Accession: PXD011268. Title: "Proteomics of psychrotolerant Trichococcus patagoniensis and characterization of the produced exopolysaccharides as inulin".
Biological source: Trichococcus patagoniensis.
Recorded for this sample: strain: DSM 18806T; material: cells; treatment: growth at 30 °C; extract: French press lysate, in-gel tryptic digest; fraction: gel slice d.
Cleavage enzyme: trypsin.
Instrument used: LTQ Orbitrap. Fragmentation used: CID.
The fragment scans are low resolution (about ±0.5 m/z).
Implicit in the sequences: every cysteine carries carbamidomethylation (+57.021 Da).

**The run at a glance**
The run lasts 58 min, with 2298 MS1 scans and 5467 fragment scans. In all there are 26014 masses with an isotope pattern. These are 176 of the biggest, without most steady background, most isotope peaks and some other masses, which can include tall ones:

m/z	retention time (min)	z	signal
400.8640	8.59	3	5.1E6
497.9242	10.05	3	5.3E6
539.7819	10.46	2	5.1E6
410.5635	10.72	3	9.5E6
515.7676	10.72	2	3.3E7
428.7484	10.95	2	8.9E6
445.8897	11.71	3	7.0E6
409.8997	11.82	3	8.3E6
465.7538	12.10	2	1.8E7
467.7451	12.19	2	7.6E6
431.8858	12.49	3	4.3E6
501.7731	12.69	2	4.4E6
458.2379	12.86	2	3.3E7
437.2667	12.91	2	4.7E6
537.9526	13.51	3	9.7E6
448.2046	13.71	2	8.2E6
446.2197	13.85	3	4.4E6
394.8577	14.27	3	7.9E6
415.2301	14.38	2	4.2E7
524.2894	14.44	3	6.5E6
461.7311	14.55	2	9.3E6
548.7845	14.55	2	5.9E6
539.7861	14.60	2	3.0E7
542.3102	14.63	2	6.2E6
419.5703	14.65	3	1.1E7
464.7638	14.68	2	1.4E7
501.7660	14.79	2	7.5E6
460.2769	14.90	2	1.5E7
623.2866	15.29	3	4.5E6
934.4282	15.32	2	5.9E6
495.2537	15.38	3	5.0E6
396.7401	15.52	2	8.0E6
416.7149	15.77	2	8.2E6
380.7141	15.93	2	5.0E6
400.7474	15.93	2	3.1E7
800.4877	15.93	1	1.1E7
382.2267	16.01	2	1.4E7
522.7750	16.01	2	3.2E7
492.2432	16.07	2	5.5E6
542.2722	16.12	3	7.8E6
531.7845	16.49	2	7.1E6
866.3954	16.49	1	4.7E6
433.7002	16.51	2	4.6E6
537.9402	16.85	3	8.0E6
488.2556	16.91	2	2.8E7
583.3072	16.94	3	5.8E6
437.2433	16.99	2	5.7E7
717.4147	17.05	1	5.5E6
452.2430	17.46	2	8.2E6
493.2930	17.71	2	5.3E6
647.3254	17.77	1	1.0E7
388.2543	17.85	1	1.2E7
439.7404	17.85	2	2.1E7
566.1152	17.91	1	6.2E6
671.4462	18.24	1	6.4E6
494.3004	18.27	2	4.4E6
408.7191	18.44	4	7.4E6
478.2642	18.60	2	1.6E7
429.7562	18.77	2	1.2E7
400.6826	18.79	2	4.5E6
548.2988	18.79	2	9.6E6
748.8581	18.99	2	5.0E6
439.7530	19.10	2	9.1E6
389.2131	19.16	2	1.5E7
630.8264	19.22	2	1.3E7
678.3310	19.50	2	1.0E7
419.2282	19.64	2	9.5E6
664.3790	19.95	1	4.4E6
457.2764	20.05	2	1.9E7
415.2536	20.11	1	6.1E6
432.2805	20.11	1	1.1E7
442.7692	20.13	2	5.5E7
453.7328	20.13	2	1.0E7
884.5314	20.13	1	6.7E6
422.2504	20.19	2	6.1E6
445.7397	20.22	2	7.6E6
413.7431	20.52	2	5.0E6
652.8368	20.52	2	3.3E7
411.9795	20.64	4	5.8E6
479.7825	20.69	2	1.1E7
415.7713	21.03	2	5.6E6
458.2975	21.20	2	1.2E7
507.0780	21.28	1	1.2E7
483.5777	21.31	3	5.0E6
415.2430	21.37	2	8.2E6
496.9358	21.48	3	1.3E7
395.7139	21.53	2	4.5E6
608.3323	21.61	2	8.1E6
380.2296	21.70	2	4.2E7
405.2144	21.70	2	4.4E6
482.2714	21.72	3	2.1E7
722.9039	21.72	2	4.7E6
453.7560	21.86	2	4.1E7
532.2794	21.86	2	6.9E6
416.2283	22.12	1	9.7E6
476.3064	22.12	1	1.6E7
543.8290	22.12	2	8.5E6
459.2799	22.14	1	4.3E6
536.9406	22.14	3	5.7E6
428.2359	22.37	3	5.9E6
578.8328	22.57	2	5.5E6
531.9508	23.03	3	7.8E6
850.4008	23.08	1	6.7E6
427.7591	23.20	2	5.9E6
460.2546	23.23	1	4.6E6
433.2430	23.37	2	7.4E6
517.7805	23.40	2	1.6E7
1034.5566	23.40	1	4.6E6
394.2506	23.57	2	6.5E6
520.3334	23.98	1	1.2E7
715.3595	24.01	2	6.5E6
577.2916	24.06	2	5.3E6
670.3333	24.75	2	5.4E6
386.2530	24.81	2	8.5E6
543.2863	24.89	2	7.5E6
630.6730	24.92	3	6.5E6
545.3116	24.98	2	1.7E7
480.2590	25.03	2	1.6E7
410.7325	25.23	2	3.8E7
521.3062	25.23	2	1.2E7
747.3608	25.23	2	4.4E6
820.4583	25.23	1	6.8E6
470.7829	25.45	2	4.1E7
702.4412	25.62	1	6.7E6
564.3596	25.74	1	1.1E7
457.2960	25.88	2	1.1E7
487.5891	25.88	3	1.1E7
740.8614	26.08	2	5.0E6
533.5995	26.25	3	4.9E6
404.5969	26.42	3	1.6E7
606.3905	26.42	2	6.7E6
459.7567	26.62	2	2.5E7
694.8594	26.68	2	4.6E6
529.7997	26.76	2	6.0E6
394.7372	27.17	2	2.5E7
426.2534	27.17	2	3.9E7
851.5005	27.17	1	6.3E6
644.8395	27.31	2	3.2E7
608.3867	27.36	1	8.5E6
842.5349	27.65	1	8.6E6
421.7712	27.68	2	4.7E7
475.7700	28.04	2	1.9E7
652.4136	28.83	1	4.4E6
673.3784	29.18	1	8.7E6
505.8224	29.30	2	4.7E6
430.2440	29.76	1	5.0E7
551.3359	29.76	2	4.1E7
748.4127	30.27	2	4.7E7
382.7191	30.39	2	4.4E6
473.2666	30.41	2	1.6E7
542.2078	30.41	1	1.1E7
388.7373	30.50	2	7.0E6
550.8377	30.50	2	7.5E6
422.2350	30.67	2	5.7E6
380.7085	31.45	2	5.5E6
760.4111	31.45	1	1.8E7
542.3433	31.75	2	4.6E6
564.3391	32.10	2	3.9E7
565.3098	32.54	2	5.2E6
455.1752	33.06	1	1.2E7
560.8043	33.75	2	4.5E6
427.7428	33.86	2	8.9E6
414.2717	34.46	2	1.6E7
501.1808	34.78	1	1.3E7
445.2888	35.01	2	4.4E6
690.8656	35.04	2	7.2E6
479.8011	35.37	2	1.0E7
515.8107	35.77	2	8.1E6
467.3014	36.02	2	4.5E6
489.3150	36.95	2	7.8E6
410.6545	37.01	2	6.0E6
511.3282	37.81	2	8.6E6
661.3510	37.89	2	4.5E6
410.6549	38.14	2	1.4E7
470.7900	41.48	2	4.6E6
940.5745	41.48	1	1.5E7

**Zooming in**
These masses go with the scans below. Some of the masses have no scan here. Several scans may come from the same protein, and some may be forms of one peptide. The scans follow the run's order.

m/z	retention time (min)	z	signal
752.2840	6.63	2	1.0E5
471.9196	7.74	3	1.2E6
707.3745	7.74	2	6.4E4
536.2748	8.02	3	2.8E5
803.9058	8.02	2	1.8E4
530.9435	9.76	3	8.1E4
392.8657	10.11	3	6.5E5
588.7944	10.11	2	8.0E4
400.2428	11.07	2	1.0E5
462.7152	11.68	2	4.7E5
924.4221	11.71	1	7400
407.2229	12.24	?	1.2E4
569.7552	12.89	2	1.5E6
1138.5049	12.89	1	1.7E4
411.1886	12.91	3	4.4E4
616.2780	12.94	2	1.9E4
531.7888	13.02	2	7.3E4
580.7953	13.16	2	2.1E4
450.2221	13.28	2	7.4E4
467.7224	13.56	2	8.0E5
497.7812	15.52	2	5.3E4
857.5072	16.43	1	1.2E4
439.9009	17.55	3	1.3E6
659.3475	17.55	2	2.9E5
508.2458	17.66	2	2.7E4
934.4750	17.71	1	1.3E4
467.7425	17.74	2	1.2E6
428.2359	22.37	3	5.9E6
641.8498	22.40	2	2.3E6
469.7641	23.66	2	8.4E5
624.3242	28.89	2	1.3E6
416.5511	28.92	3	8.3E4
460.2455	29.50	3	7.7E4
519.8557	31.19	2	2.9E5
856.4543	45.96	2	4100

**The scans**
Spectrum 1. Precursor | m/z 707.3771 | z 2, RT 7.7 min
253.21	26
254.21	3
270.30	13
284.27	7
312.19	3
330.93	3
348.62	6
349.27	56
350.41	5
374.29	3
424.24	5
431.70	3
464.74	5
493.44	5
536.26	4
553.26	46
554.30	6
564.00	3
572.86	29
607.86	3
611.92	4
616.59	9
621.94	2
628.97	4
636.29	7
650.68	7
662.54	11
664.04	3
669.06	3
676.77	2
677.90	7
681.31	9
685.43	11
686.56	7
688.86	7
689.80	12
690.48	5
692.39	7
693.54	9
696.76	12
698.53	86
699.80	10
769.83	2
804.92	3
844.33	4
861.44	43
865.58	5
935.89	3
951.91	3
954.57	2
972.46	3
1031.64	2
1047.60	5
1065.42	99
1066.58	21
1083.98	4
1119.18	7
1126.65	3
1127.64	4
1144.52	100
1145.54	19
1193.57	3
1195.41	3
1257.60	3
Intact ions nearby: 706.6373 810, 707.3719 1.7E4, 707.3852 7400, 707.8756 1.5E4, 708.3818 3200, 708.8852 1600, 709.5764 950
Interpretation: LRPGEPKTADSSR
Confidence: confident, 99%
What each peak is: 1144.52 = y11; 1065.42 = b10; 698.53 = p-H2O++; 349.27 = y3 or b3-H2O; 553.26 = b5; 861.44 = y8; 572.86 = y11++; 253.21 = b2-NH3; 1066.58 = b10 isotope; 1145.54 = y11 isotope; 270.30 = b2; 636.29 = y6; 554.30 = b5 isotope; 424.24 = b4; 844.33 = y8-NH3; 536.26 = b5-NH3; 972.46 = y9-H2O

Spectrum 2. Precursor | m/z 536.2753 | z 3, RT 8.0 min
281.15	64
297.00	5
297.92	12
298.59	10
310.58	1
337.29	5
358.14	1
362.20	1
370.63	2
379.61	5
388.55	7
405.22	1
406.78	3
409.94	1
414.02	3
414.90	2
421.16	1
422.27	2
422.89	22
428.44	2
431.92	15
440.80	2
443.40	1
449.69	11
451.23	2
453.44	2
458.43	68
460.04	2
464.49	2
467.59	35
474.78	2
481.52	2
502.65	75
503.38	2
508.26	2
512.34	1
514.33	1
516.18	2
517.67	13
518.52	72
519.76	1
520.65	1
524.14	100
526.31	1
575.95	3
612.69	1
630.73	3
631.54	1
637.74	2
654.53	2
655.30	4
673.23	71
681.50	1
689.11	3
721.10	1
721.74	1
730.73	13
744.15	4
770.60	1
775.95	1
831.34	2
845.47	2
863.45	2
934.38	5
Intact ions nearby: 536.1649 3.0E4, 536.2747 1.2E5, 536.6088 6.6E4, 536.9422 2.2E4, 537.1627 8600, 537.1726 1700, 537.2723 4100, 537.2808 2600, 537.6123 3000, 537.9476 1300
Interpretation: M[Oxidation]AKPASSSSAPTQTVK
Confidence: confident, 99%
What each peak is: 673.23 = y6; 467.59 = b10++; 422.89 = b9-H2O++; 431.92 = b9++; 730.73 = b15++ or y15++; 388.55 = b8++; 934.38 = b10; 744.15 = y7; 689.11 = b7; 516.18 = b11++

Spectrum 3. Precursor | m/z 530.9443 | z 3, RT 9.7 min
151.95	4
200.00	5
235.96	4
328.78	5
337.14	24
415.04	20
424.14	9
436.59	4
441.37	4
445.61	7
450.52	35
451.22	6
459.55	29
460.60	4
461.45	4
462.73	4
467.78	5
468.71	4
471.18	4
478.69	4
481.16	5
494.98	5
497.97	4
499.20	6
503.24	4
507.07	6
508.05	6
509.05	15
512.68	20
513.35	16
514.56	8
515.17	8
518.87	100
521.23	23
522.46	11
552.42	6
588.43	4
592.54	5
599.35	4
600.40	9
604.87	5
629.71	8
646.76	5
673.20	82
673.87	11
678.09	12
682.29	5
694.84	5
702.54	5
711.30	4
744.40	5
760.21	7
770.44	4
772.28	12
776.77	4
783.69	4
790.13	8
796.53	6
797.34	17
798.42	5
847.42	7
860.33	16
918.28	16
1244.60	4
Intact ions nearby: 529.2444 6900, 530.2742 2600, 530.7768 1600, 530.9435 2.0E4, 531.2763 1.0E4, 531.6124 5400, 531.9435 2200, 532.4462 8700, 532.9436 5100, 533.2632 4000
Relative to scan 2, this peptide measures about 15.99 Da lighter. Recurring here: scan 2's y7. Moved by the same mass, divided by the ion's charge: scan 2's b9++ to 424.14, b11++ to 508.05.
Interpretation: MAKPASSSSAPTQTVK
Confidence: confident, 99%
What each peak is: 673.20 = y6 or b7; 450.52 = b10-H2O++ or y9-H2O++; 459.55 = b10++ or y9++; 337.14 = b7++ or y6++; 415.04 = b9-H2O++; 918.28 = b10 or y9; 424.14 = b9++; 847.42 = b9; 760.21 = b8; 508.05 = b11++; 499.20 = b5; 694.84 = y14++; 744.40 = y7; 503.24 = y10++; 1244.60 = b13

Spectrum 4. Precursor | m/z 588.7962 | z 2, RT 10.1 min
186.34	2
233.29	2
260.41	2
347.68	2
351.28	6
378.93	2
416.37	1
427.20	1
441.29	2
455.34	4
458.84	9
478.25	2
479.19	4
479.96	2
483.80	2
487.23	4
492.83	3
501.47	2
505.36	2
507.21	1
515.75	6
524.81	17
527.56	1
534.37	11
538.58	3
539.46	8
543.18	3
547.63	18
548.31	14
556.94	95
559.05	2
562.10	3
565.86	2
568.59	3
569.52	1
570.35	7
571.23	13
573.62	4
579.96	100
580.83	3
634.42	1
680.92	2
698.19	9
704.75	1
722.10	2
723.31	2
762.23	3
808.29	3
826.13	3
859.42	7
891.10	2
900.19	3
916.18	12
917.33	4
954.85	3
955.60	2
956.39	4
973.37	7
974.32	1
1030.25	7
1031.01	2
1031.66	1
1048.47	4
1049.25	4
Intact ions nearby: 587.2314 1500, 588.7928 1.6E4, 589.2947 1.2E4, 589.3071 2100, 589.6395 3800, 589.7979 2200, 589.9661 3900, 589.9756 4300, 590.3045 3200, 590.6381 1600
Interpretation: M[Oxidation]LGHNEKFGK
Confidence: confident, 99%
What each peak is: 579.96 = p-H2O++; 916.18 = y8; 698.19 = b6; 458.84 = y8++; 1030.25 = b9; 973.37 = b8; 859.42 = y7; 351.28 = y3; 956.39 = b8-NH3; 917.33 = y8 isotope; 479.19 = y4; 808.29 = b7-H2O; 826.13 = b7; 974.32 = b8 isotope

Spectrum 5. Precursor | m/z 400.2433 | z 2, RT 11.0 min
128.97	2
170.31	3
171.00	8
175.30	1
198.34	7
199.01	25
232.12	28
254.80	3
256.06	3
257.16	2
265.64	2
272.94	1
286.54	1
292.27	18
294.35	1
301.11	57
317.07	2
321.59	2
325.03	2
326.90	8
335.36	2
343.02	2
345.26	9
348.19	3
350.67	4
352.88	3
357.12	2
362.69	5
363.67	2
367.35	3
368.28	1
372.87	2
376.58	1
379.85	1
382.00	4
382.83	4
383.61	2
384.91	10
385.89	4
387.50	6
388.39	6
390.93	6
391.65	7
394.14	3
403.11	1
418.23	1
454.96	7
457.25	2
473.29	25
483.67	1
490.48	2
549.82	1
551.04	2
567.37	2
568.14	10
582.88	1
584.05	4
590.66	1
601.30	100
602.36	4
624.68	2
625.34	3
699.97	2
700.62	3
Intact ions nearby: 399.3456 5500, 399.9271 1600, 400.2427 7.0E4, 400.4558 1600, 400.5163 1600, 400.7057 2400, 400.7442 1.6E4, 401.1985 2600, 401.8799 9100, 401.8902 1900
Interpretation: VVQQIGR
Confidence: confident, 99%
What each peak is: 601.30 = y5; 301.11 = y5++; 232.12 = y2; 473.29 = y4; 199.01 = b2; 568.14 = b5; 345.26 = y3; 171.00 = a2; 602.36 = y5 isotope; 625.34 = b6

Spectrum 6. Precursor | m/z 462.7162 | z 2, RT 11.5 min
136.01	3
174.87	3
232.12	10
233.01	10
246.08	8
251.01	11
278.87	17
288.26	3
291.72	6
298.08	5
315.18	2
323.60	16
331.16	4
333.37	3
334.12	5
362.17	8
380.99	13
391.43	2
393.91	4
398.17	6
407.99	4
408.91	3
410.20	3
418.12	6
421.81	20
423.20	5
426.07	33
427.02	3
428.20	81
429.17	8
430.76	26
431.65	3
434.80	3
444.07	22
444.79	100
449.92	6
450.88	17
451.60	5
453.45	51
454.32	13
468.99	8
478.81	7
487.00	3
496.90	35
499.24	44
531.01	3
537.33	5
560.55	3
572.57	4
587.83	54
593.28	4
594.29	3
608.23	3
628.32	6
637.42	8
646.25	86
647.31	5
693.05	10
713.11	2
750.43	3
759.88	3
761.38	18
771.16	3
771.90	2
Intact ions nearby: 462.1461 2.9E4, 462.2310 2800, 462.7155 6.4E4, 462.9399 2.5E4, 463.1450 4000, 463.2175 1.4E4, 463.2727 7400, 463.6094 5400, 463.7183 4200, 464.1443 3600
Interpretation: YDM[Oxidation]APVGR
Confidence: confident, 99%
What each peak is: 646.25 = y6; 428.20 = y4; 453.45 = p-H2O++; 499.24 = y5; 426.07 = b3; 761.38 = y7; 323.60 = y6++; 251.01 = a2; 232.12 = y2; 429.17 = y4 isotope; 398.17 = a3; 647.31 = y6 isotope; 407.99 = b3-H2O; 331.16 = y3; 410.20 = y4-H2O; 427.02 = b3 isotope

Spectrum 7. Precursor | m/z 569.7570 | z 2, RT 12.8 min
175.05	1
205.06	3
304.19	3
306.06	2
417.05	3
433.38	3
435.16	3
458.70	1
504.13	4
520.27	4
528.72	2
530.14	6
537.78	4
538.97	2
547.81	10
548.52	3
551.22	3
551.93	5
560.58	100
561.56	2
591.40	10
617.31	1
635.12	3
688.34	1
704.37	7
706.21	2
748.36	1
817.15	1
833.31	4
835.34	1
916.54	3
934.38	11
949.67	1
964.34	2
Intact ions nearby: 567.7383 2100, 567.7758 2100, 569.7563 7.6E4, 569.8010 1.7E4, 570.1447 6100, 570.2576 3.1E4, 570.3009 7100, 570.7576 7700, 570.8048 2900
Interpretation: GM[Oxidation]TELSAEER
Confidence: confident, 99%
What each peak is: 560.58 = p-H2O++; 934.38 = y8; 591.40 = y5; 704.37 = y6; 530.14 = b5-H2O; 833.31 = y7; 520.27 = a5; 504.13 = y4; 433.38 = y3; 205.06 = b2; 417.05 = b4-H2O; 304.19 = y2; 635.12 = b6; 916.54 = y8-H2O; 435.16 = b4; 706.21 = b7; 964.34 = b9; 835.34 = b8; 175.05 = y1

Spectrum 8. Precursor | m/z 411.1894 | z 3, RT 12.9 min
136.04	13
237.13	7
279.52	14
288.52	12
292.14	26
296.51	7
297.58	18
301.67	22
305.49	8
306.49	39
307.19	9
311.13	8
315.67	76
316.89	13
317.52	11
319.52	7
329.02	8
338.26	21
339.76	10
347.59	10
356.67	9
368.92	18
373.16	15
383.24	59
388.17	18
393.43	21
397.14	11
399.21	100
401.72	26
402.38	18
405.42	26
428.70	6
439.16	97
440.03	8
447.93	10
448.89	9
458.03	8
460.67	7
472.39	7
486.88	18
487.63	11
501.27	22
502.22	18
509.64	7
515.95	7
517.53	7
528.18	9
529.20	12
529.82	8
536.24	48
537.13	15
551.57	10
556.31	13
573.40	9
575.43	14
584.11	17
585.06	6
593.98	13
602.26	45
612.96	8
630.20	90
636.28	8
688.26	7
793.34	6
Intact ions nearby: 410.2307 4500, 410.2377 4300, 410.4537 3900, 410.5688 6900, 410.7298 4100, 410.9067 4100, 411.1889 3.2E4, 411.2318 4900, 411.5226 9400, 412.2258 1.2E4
Interpretation: CRPSEYTYR
Confidence: confident, 99%
What each peak is: 439.16 = y3; 630.20 = b5; 315.67 = b5++; 536.24 = y8++; 602.26 = y4; 405.42 = p-H2O+++; 301.67 = y4++; 501.27 = b4; 338.26 = y2; 388.17 = b6-H2O++; 136.04 = Y immonium; 529.20 = b8++; 397.14 = b6++ or b3-NH3; 447.93 = b7++; 440.03 = y3 isotope; 793.34 = b6

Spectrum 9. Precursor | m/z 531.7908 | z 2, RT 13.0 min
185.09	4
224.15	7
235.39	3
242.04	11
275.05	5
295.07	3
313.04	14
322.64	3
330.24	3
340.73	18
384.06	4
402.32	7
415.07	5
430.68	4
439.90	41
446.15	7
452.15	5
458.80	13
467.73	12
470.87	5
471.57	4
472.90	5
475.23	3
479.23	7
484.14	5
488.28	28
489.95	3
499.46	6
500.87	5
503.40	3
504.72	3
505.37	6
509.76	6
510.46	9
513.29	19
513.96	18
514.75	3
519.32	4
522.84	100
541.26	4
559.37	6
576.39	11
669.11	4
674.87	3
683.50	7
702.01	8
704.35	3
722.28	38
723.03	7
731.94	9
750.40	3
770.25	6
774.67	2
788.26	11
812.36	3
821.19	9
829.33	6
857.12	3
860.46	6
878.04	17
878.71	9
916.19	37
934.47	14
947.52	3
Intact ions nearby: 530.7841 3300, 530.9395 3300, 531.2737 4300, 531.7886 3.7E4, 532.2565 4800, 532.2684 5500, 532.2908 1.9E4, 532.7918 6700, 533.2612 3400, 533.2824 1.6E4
Interpretation: SPGVYFHKK
Confidence: confident, 99%
What each peak is: 522.84 = p-H2O++; 439.90 = y7++; 722.28 = y5; 916.19 = b8; 488.28 = y8++; 313.04 = a4; 458.80 = b8++; 788.26 = b7; 242.04 = b3; 821.19 = y6; 770.25 = b7-H2O; 275.05 = y2; 185.09 = b2

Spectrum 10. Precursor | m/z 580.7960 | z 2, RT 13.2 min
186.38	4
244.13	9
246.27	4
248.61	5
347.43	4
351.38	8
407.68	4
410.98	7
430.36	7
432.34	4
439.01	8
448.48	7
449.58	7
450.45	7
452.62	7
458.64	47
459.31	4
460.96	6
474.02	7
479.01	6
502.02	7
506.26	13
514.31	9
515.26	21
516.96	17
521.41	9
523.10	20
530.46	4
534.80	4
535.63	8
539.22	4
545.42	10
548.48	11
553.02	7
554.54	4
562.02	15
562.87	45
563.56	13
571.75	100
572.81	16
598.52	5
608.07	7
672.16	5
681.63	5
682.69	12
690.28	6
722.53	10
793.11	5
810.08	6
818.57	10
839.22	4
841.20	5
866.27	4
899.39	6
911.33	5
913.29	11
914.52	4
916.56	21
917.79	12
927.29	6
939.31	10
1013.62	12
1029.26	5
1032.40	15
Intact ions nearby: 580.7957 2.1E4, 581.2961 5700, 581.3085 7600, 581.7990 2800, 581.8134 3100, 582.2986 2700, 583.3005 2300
Against scan 4, this peptide measures about 16.00 Da lighter. Recurring here: that scan's y3, y8 and y8++.
Interpretation: MLGHNEKFGK
Confidence: confident, 99%
What each peak is: 571.75 = p-H2O++; 458.64 = y8++; 916.56 = y8; 515.26 = y9++; 722.53 = y6; 351.38 = y3; 430.36 = y7++

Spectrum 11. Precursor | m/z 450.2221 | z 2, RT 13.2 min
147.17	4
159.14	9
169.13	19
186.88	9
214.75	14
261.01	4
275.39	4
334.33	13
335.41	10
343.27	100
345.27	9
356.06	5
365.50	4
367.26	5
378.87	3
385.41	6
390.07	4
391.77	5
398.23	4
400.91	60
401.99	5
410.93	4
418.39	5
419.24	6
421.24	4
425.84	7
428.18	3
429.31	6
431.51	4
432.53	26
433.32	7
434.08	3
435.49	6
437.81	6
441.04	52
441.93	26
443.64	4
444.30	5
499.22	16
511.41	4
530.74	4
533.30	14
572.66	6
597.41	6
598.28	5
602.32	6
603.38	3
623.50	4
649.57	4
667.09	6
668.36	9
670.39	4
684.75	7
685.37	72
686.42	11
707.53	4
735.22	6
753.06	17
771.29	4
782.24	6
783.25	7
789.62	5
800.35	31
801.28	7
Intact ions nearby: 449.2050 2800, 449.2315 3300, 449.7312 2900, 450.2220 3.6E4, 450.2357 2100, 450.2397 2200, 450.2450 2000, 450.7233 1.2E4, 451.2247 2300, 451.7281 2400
Interpretation: VDWNTHK
Confidence: confident, 99%
What each peak is: 343.27 = y5++; 685.37 = y5; 400.91 = b3; 441.04 = p-H2O++; 800.35 = y6; 753.06 = b6; 499.22 = y4; 214.75 = b2; 686.42 = y5 isotope; 186.88 = a2; 159.14 = W immonium; 801.28 = y6 isotope; 783.25 = y6-NH3; 735.22 = b6-H2O; 782.24 = y6-H2O; 401.99 = b3 isotope; 147.17 = y1

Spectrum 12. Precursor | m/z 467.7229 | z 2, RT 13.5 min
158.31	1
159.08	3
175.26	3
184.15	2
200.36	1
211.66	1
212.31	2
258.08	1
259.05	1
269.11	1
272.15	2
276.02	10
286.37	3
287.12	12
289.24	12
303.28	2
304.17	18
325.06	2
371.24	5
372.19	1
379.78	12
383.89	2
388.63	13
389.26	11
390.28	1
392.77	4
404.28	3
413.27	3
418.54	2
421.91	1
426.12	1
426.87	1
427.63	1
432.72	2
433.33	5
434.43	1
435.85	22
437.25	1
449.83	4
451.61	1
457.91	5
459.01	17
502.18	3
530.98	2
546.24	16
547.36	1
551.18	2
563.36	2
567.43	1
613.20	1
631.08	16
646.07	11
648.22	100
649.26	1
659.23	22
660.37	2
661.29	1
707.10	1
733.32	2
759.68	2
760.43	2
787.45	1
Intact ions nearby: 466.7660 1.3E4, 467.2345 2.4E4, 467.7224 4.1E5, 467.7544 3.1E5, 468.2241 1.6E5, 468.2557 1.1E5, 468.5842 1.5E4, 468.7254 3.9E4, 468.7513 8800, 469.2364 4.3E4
Interpretation: TGQPFDNR
Confidence: confident, 99%
What each peak is: 648.22 = y5; 459.01 = p-H2O++; 388.63 = y6++; 289.24 = y2; 379.78 = y6-H2O++; 287.12 = b3; 646.07 = b6; 276.02 = y4++; 404.28 = y3; 175.26 = y1; 159.08 = b2; 551.18 = y4; 649.26 = y5 isotope

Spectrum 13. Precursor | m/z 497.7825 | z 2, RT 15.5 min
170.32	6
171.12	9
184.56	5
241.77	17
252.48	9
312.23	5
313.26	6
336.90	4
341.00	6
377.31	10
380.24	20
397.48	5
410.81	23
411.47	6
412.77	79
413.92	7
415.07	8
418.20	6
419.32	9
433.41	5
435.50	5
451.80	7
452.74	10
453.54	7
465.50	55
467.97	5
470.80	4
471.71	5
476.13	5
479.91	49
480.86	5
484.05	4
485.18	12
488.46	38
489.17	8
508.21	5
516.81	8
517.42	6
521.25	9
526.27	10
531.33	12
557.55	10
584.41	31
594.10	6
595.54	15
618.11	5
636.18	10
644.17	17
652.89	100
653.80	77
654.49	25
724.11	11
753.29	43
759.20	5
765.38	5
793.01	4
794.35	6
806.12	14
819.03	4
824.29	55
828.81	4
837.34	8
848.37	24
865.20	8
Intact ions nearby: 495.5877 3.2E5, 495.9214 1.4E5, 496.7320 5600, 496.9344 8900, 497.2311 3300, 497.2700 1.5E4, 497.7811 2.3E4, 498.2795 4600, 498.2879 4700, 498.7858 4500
Interpretation: GIAVKDYTK
Confidence: confident, 99%
What each peak is: 412.77 = y7++; 824.29 = y7; 753.29 = y6; 488.46 = p-H2O++; 584.41 = b6; 654.49 = y5; 848.37 = b8; 526.27 = y4; 377.31 = y6++; 636.18 = y5-H2O; 171.12 = b2; 341.00 = b4; 508.21 = y4-H2O

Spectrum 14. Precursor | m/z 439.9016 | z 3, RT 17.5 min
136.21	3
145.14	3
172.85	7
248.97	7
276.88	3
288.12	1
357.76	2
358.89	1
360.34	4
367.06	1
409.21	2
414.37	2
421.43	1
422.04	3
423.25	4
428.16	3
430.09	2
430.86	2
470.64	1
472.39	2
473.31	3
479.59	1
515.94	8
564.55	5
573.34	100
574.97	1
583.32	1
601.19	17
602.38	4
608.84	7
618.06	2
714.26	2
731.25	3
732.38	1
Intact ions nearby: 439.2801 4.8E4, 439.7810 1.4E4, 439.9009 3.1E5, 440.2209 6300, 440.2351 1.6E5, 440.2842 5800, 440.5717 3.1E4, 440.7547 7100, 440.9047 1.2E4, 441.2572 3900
Interpretation: TADSSRNLLNAR
Confidence: confident, 99%
What each peak is: 573.34 = y10++; 601.19 = b6-NH3; 515.94 = y9++; 608.84 = y11++; 172.85 = b2; 423.25 = b8++; 602.38 = b6-NH3 isotope; 473.31 = y4; 472.39 = y8++

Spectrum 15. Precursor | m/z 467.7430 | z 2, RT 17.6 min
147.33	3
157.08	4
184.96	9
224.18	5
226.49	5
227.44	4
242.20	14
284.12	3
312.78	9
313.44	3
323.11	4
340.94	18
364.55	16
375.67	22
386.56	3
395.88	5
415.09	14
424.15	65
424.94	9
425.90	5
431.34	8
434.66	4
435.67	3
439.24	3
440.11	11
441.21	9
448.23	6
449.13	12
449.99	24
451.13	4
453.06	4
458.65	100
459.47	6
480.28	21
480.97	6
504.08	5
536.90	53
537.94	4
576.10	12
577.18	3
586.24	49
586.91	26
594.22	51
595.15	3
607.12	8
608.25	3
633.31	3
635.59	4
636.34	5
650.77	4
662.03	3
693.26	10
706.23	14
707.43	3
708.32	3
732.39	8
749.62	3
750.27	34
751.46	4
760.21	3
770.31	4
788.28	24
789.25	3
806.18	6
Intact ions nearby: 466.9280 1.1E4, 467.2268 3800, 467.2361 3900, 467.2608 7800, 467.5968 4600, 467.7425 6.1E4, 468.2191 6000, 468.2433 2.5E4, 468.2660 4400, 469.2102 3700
Relative to scan 9, this peptide measures about 128.10 Da lighter. The peaks in common include that scan's b2, b3 and b7. Shifted by that mass, divided by the ion's charge: scan 9's y5 to 594.22 (y4 here), y6 to 693.26 (y5 here), y7++ to 375.67 (y6++ here), y8++ to 424.15 (y7++ here).
Interpretation: SPGVYFHK
Confidence: confident, 99%
What each peak is: 458.65 = p-H2O++; 424.15 = y7++; 594.22 = y4; 750.27 = y6; 788.28 = b7; 375.67 = y6++; 242.20 = b3; 693.26 = y5; 184.96 = b2; 431.34 = y3; 504.08 = b5; 751.46 = y6 isotope; 323.11 = b4-H2O; 157.08 = a2; 770.31 = b7-H2O; 789.25 = b7 isotope; 633.31 = b6-H2O; 284.12 = y2; 595.15 = y4 isotope

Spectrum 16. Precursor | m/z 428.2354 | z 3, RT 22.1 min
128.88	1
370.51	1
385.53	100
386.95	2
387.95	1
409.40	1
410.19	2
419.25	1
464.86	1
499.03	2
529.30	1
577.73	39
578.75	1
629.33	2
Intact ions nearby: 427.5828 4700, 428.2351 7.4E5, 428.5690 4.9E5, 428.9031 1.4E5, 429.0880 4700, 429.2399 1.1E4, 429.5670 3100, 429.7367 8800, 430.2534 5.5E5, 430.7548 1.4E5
Interpretation: GAPEGWVSPVKR
Confidence: probable, 90%
What each peak is: 385.53 = y10+++; 577.73 = y10++

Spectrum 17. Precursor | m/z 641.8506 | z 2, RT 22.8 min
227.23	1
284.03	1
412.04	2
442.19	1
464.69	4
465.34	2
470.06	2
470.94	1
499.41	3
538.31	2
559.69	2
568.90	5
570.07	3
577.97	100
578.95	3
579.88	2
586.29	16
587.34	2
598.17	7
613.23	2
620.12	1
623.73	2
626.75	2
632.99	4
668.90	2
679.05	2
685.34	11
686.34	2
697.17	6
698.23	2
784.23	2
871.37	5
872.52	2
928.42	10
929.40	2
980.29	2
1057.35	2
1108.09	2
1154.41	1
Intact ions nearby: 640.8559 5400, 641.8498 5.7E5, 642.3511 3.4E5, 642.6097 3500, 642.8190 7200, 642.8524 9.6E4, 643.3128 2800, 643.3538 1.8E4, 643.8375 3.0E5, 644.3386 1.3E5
Interpretation: GAPEGWVSPVKR
Confidence: confident, 99%
What each peak is: 577.97 = y10++; 586.29 = y5; 685.34 = y6; 928.42 = y8; 598.17 = b6; 697.17 = b7; 871.37 = y7; 568.90 = y10-H2O++; 464.69 = y8++; 499.41 = y4; 1057.35 = y9; 587.34 = y5 isotope; 872.52 = y7 isotope; 784.23 = b8; 686.34 = y6 isotope; 929.40 = y8 isotope; 698.23 = b7 isotope

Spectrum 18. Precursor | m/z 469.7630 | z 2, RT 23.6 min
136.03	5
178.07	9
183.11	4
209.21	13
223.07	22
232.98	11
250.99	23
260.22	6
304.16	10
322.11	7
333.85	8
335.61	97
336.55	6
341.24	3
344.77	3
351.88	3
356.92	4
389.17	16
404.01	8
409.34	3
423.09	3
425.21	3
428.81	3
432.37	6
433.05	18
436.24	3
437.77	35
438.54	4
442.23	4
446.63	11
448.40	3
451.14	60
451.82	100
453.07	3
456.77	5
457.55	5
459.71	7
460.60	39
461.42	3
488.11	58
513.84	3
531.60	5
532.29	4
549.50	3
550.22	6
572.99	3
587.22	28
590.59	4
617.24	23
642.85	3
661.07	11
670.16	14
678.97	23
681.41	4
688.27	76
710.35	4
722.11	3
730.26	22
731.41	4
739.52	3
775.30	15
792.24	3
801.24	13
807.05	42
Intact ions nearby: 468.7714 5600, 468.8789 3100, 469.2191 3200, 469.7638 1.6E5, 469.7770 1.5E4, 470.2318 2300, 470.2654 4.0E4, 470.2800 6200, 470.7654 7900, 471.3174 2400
Interpretation: YSTVVEKI
Confidence: confident, 99%
What each peak is: 688.27 = y6; 451.14 = b4; 488.11 = y4; 807.05 = b7; 460.60 = p-H2O++; 587.22 = y5; 250.99 = b2; 678.97 = b6; 223.07 = a2; 433.05 = b4-H2O; 389.17 = y3; 775.30 = y7; 232.98 = b2-H2O; 661.07 = b6-H2O; 333.85 = b3-H2O; 550.22 = b5; 260.22 = y2; 351.88 = b3

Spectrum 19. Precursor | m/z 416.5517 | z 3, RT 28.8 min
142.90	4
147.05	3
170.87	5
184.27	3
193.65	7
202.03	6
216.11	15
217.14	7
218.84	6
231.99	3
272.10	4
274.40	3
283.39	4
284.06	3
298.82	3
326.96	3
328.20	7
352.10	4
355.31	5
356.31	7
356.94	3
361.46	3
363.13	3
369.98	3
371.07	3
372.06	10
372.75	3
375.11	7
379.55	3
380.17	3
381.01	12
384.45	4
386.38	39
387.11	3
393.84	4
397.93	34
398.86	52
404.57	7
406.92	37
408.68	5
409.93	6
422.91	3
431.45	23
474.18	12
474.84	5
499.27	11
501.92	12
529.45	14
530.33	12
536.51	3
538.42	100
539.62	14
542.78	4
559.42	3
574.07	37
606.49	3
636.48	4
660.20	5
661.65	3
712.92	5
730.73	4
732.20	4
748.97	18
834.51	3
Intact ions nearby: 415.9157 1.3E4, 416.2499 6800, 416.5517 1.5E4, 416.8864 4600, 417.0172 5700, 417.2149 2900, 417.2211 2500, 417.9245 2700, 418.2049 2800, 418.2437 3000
Interpretation: ESFGNTLIPNR
Confidence: probable, 90%
What each peak is: 386.38 = y3; 499.27 = y4

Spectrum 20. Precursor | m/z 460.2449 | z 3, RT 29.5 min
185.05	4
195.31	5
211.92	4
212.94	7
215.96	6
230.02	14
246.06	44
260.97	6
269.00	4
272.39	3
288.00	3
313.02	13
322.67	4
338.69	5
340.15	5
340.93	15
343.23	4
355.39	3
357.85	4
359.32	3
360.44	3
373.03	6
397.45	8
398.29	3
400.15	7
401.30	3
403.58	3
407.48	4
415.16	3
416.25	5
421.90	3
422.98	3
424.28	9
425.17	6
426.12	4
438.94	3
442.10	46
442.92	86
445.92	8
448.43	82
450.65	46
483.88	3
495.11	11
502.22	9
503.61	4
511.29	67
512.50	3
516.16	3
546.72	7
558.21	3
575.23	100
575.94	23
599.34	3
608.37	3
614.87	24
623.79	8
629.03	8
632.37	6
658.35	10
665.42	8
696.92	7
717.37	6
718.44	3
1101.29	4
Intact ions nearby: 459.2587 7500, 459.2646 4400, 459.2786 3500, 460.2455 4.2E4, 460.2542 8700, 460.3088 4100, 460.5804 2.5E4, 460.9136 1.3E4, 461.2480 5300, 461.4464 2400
Interpretation: DNGALDKYEIIK
Confidence: confident, 99%
What each peak is: 575.23 = y10++; 511.29 = y8++; 340.93 = b4-NH3; 230.02 = b2; 495.11 = b9-H2O++ or b9-NH3++; 502.22 = y4; 665.42 = y5; 397.45 = y6++; 632.37 = y11++; 340.15 = b4-H2O; 269.00 = b3-H2O

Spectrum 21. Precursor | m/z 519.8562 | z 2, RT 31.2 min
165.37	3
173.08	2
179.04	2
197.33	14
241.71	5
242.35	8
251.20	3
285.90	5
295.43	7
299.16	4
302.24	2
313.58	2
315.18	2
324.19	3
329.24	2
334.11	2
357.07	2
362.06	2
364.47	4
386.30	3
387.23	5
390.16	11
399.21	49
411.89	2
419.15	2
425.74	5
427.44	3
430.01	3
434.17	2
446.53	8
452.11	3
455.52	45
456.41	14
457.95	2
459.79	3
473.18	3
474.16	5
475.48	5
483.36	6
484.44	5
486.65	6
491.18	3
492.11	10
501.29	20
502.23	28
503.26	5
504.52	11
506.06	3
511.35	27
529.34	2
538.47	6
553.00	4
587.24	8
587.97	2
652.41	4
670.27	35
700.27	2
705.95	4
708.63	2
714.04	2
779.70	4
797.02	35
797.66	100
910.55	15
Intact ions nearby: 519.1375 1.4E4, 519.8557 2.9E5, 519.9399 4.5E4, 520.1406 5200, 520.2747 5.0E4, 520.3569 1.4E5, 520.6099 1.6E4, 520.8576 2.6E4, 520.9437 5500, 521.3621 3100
Interpretation: KIPLTVLVR
Confidence: confident, 99%
What each peak is: 797.66 = y7; 399.21 = y7++; 910.55 = y8; 587.24 = y5; 242.35 = b2; 387.23 = y3; 652.41 = b6

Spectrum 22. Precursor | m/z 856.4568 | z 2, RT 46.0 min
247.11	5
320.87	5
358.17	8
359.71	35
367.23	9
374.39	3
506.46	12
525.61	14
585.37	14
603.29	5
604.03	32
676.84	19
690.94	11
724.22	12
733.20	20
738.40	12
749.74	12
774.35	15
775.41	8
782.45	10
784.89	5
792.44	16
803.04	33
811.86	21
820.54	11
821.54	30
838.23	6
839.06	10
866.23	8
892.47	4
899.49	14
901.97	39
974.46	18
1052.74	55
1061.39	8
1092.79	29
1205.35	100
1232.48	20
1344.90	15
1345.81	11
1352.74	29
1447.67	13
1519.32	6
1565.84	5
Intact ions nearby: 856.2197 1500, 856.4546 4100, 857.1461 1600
Interpretation: VFIFPEIQSGNIGYK
Confidence: confident, 99%
What each peak is: 1205.35 = y11; 604.03 = b5; 1352.74 = y12; 1232.48 = b11; 733.20 = b6; 676.84 = y12++; 974.46 = b8; 1447.67 = y13-H2O; 738.40 = y7; 724.22 = y13-H2O++; 367.23 = y3; 866.23 = y8; 1061.39 = b9; 1565.84 = b14; 247.11 = b2; 603.29 = y11++

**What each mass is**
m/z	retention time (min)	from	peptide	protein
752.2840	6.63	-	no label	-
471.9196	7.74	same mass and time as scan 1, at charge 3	LRPGEPKTADSSR	rpoB
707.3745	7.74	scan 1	LRPGEPKTADSSR	rpoB
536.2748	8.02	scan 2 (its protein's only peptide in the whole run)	M[Oxidation]AKPASSSSAPTQTVK	yidC (rests on one peptide)
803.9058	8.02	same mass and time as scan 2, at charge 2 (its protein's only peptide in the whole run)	M[Oxidation]AKPASSSSAPTQTVK	yidC (rests on one peptide)
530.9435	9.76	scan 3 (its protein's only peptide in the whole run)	MAKPASSSSAPTQTVK	yidC (rests on one peptide)
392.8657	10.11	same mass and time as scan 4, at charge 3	M[Oxidation]LGHNEKFGK	rpoB
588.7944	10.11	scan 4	M[Oxidation]LGHNEKFGK	rpoB
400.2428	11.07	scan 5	VVQQIGR	RNA-binding protein (A0A2T5IR11)
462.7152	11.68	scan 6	YDM[Oxidation]APVGR	rpoB
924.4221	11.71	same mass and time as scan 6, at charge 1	YDM[Oxidation]APVGR	rpoB
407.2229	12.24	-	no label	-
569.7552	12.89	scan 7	GM[Oxidation]TELSAEER	rpoB
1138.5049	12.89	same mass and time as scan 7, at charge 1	GM[Oxidation]TELSAEER	rpoB
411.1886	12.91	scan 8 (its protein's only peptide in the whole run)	CRPSEYTYR	Uncharacterized protein DUF2812 (A0A2T5IMU6) (rests on one peptide)
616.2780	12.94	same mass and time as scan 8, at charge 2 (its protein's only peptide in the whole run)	CRPSEYTYR	Uncharacterized protein DUF2812 (A0A2T5IMU6) (rests on one peptide)
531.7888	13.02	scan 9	SPGVYFHKK	rpoB
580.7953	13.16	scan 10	MLGHNEKFGK	rpoB
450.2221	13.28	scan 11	VDWNTHK	rpoB
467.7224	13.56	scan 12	TGQPFDNR	rpoB
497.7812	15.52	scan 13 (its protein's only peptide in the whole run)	GIAVKDYTK	Uncharacterized protein (A0A2T5IF50) (rests on one peptide)
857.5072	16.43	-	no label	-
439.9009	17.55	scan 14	TADSSRNLLNAR	rpoB
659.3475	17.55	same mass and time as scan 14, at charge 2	TADSSRNLLNAR	rpoB
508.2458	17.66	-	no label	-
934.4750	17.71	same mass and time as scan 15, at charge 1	SPGVYFHK	rpoB
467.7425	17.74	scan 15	SPGVYFHK	rpoB
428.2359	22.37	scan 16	GAPEGWVSPVKR	rplP
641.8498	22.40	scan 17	GAPEGWVSPVKR	rplP
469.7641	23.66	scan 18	YSTVVEKI	RNA-binding protein (A0A2T5IR11)
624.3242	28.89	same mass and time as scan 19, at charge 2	ESFGNTLIPNR	rpoB
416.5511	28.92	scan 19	ESFGNTLIPNR	rpoB
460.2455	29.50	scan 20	DNGALDKYEIIK	rpoB
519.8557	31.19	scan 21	KIPLTVLVR	rpoB
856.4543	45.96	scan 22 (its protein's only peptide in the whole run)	VFIFPEIQSGNIGYK	Phosphate acetyltransferase (A0A2T5IBR3) (rests on one peptide)

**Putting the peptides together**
- Scans 1, 4, 6, 7, 9, 10, 11, 12, 14, 15, 19, 20 and 21: 12 peptides of DNA-directed RNA polymerase subunit beta (rpoB, A0A2T5IJE2). These scans cover residues 1-10, 141-149, 156-166, 189-197, 245-263, 270-277, 554-560, 699-710, 846-855 and 1018-1025 of its 1175 residues.
- Scans 5 and 18: 2 peptides of RNA-binding protein (C8U37_101100, A0A2T5IR11). These scans cover residues 74-80 and 96-103 of its 103 residues.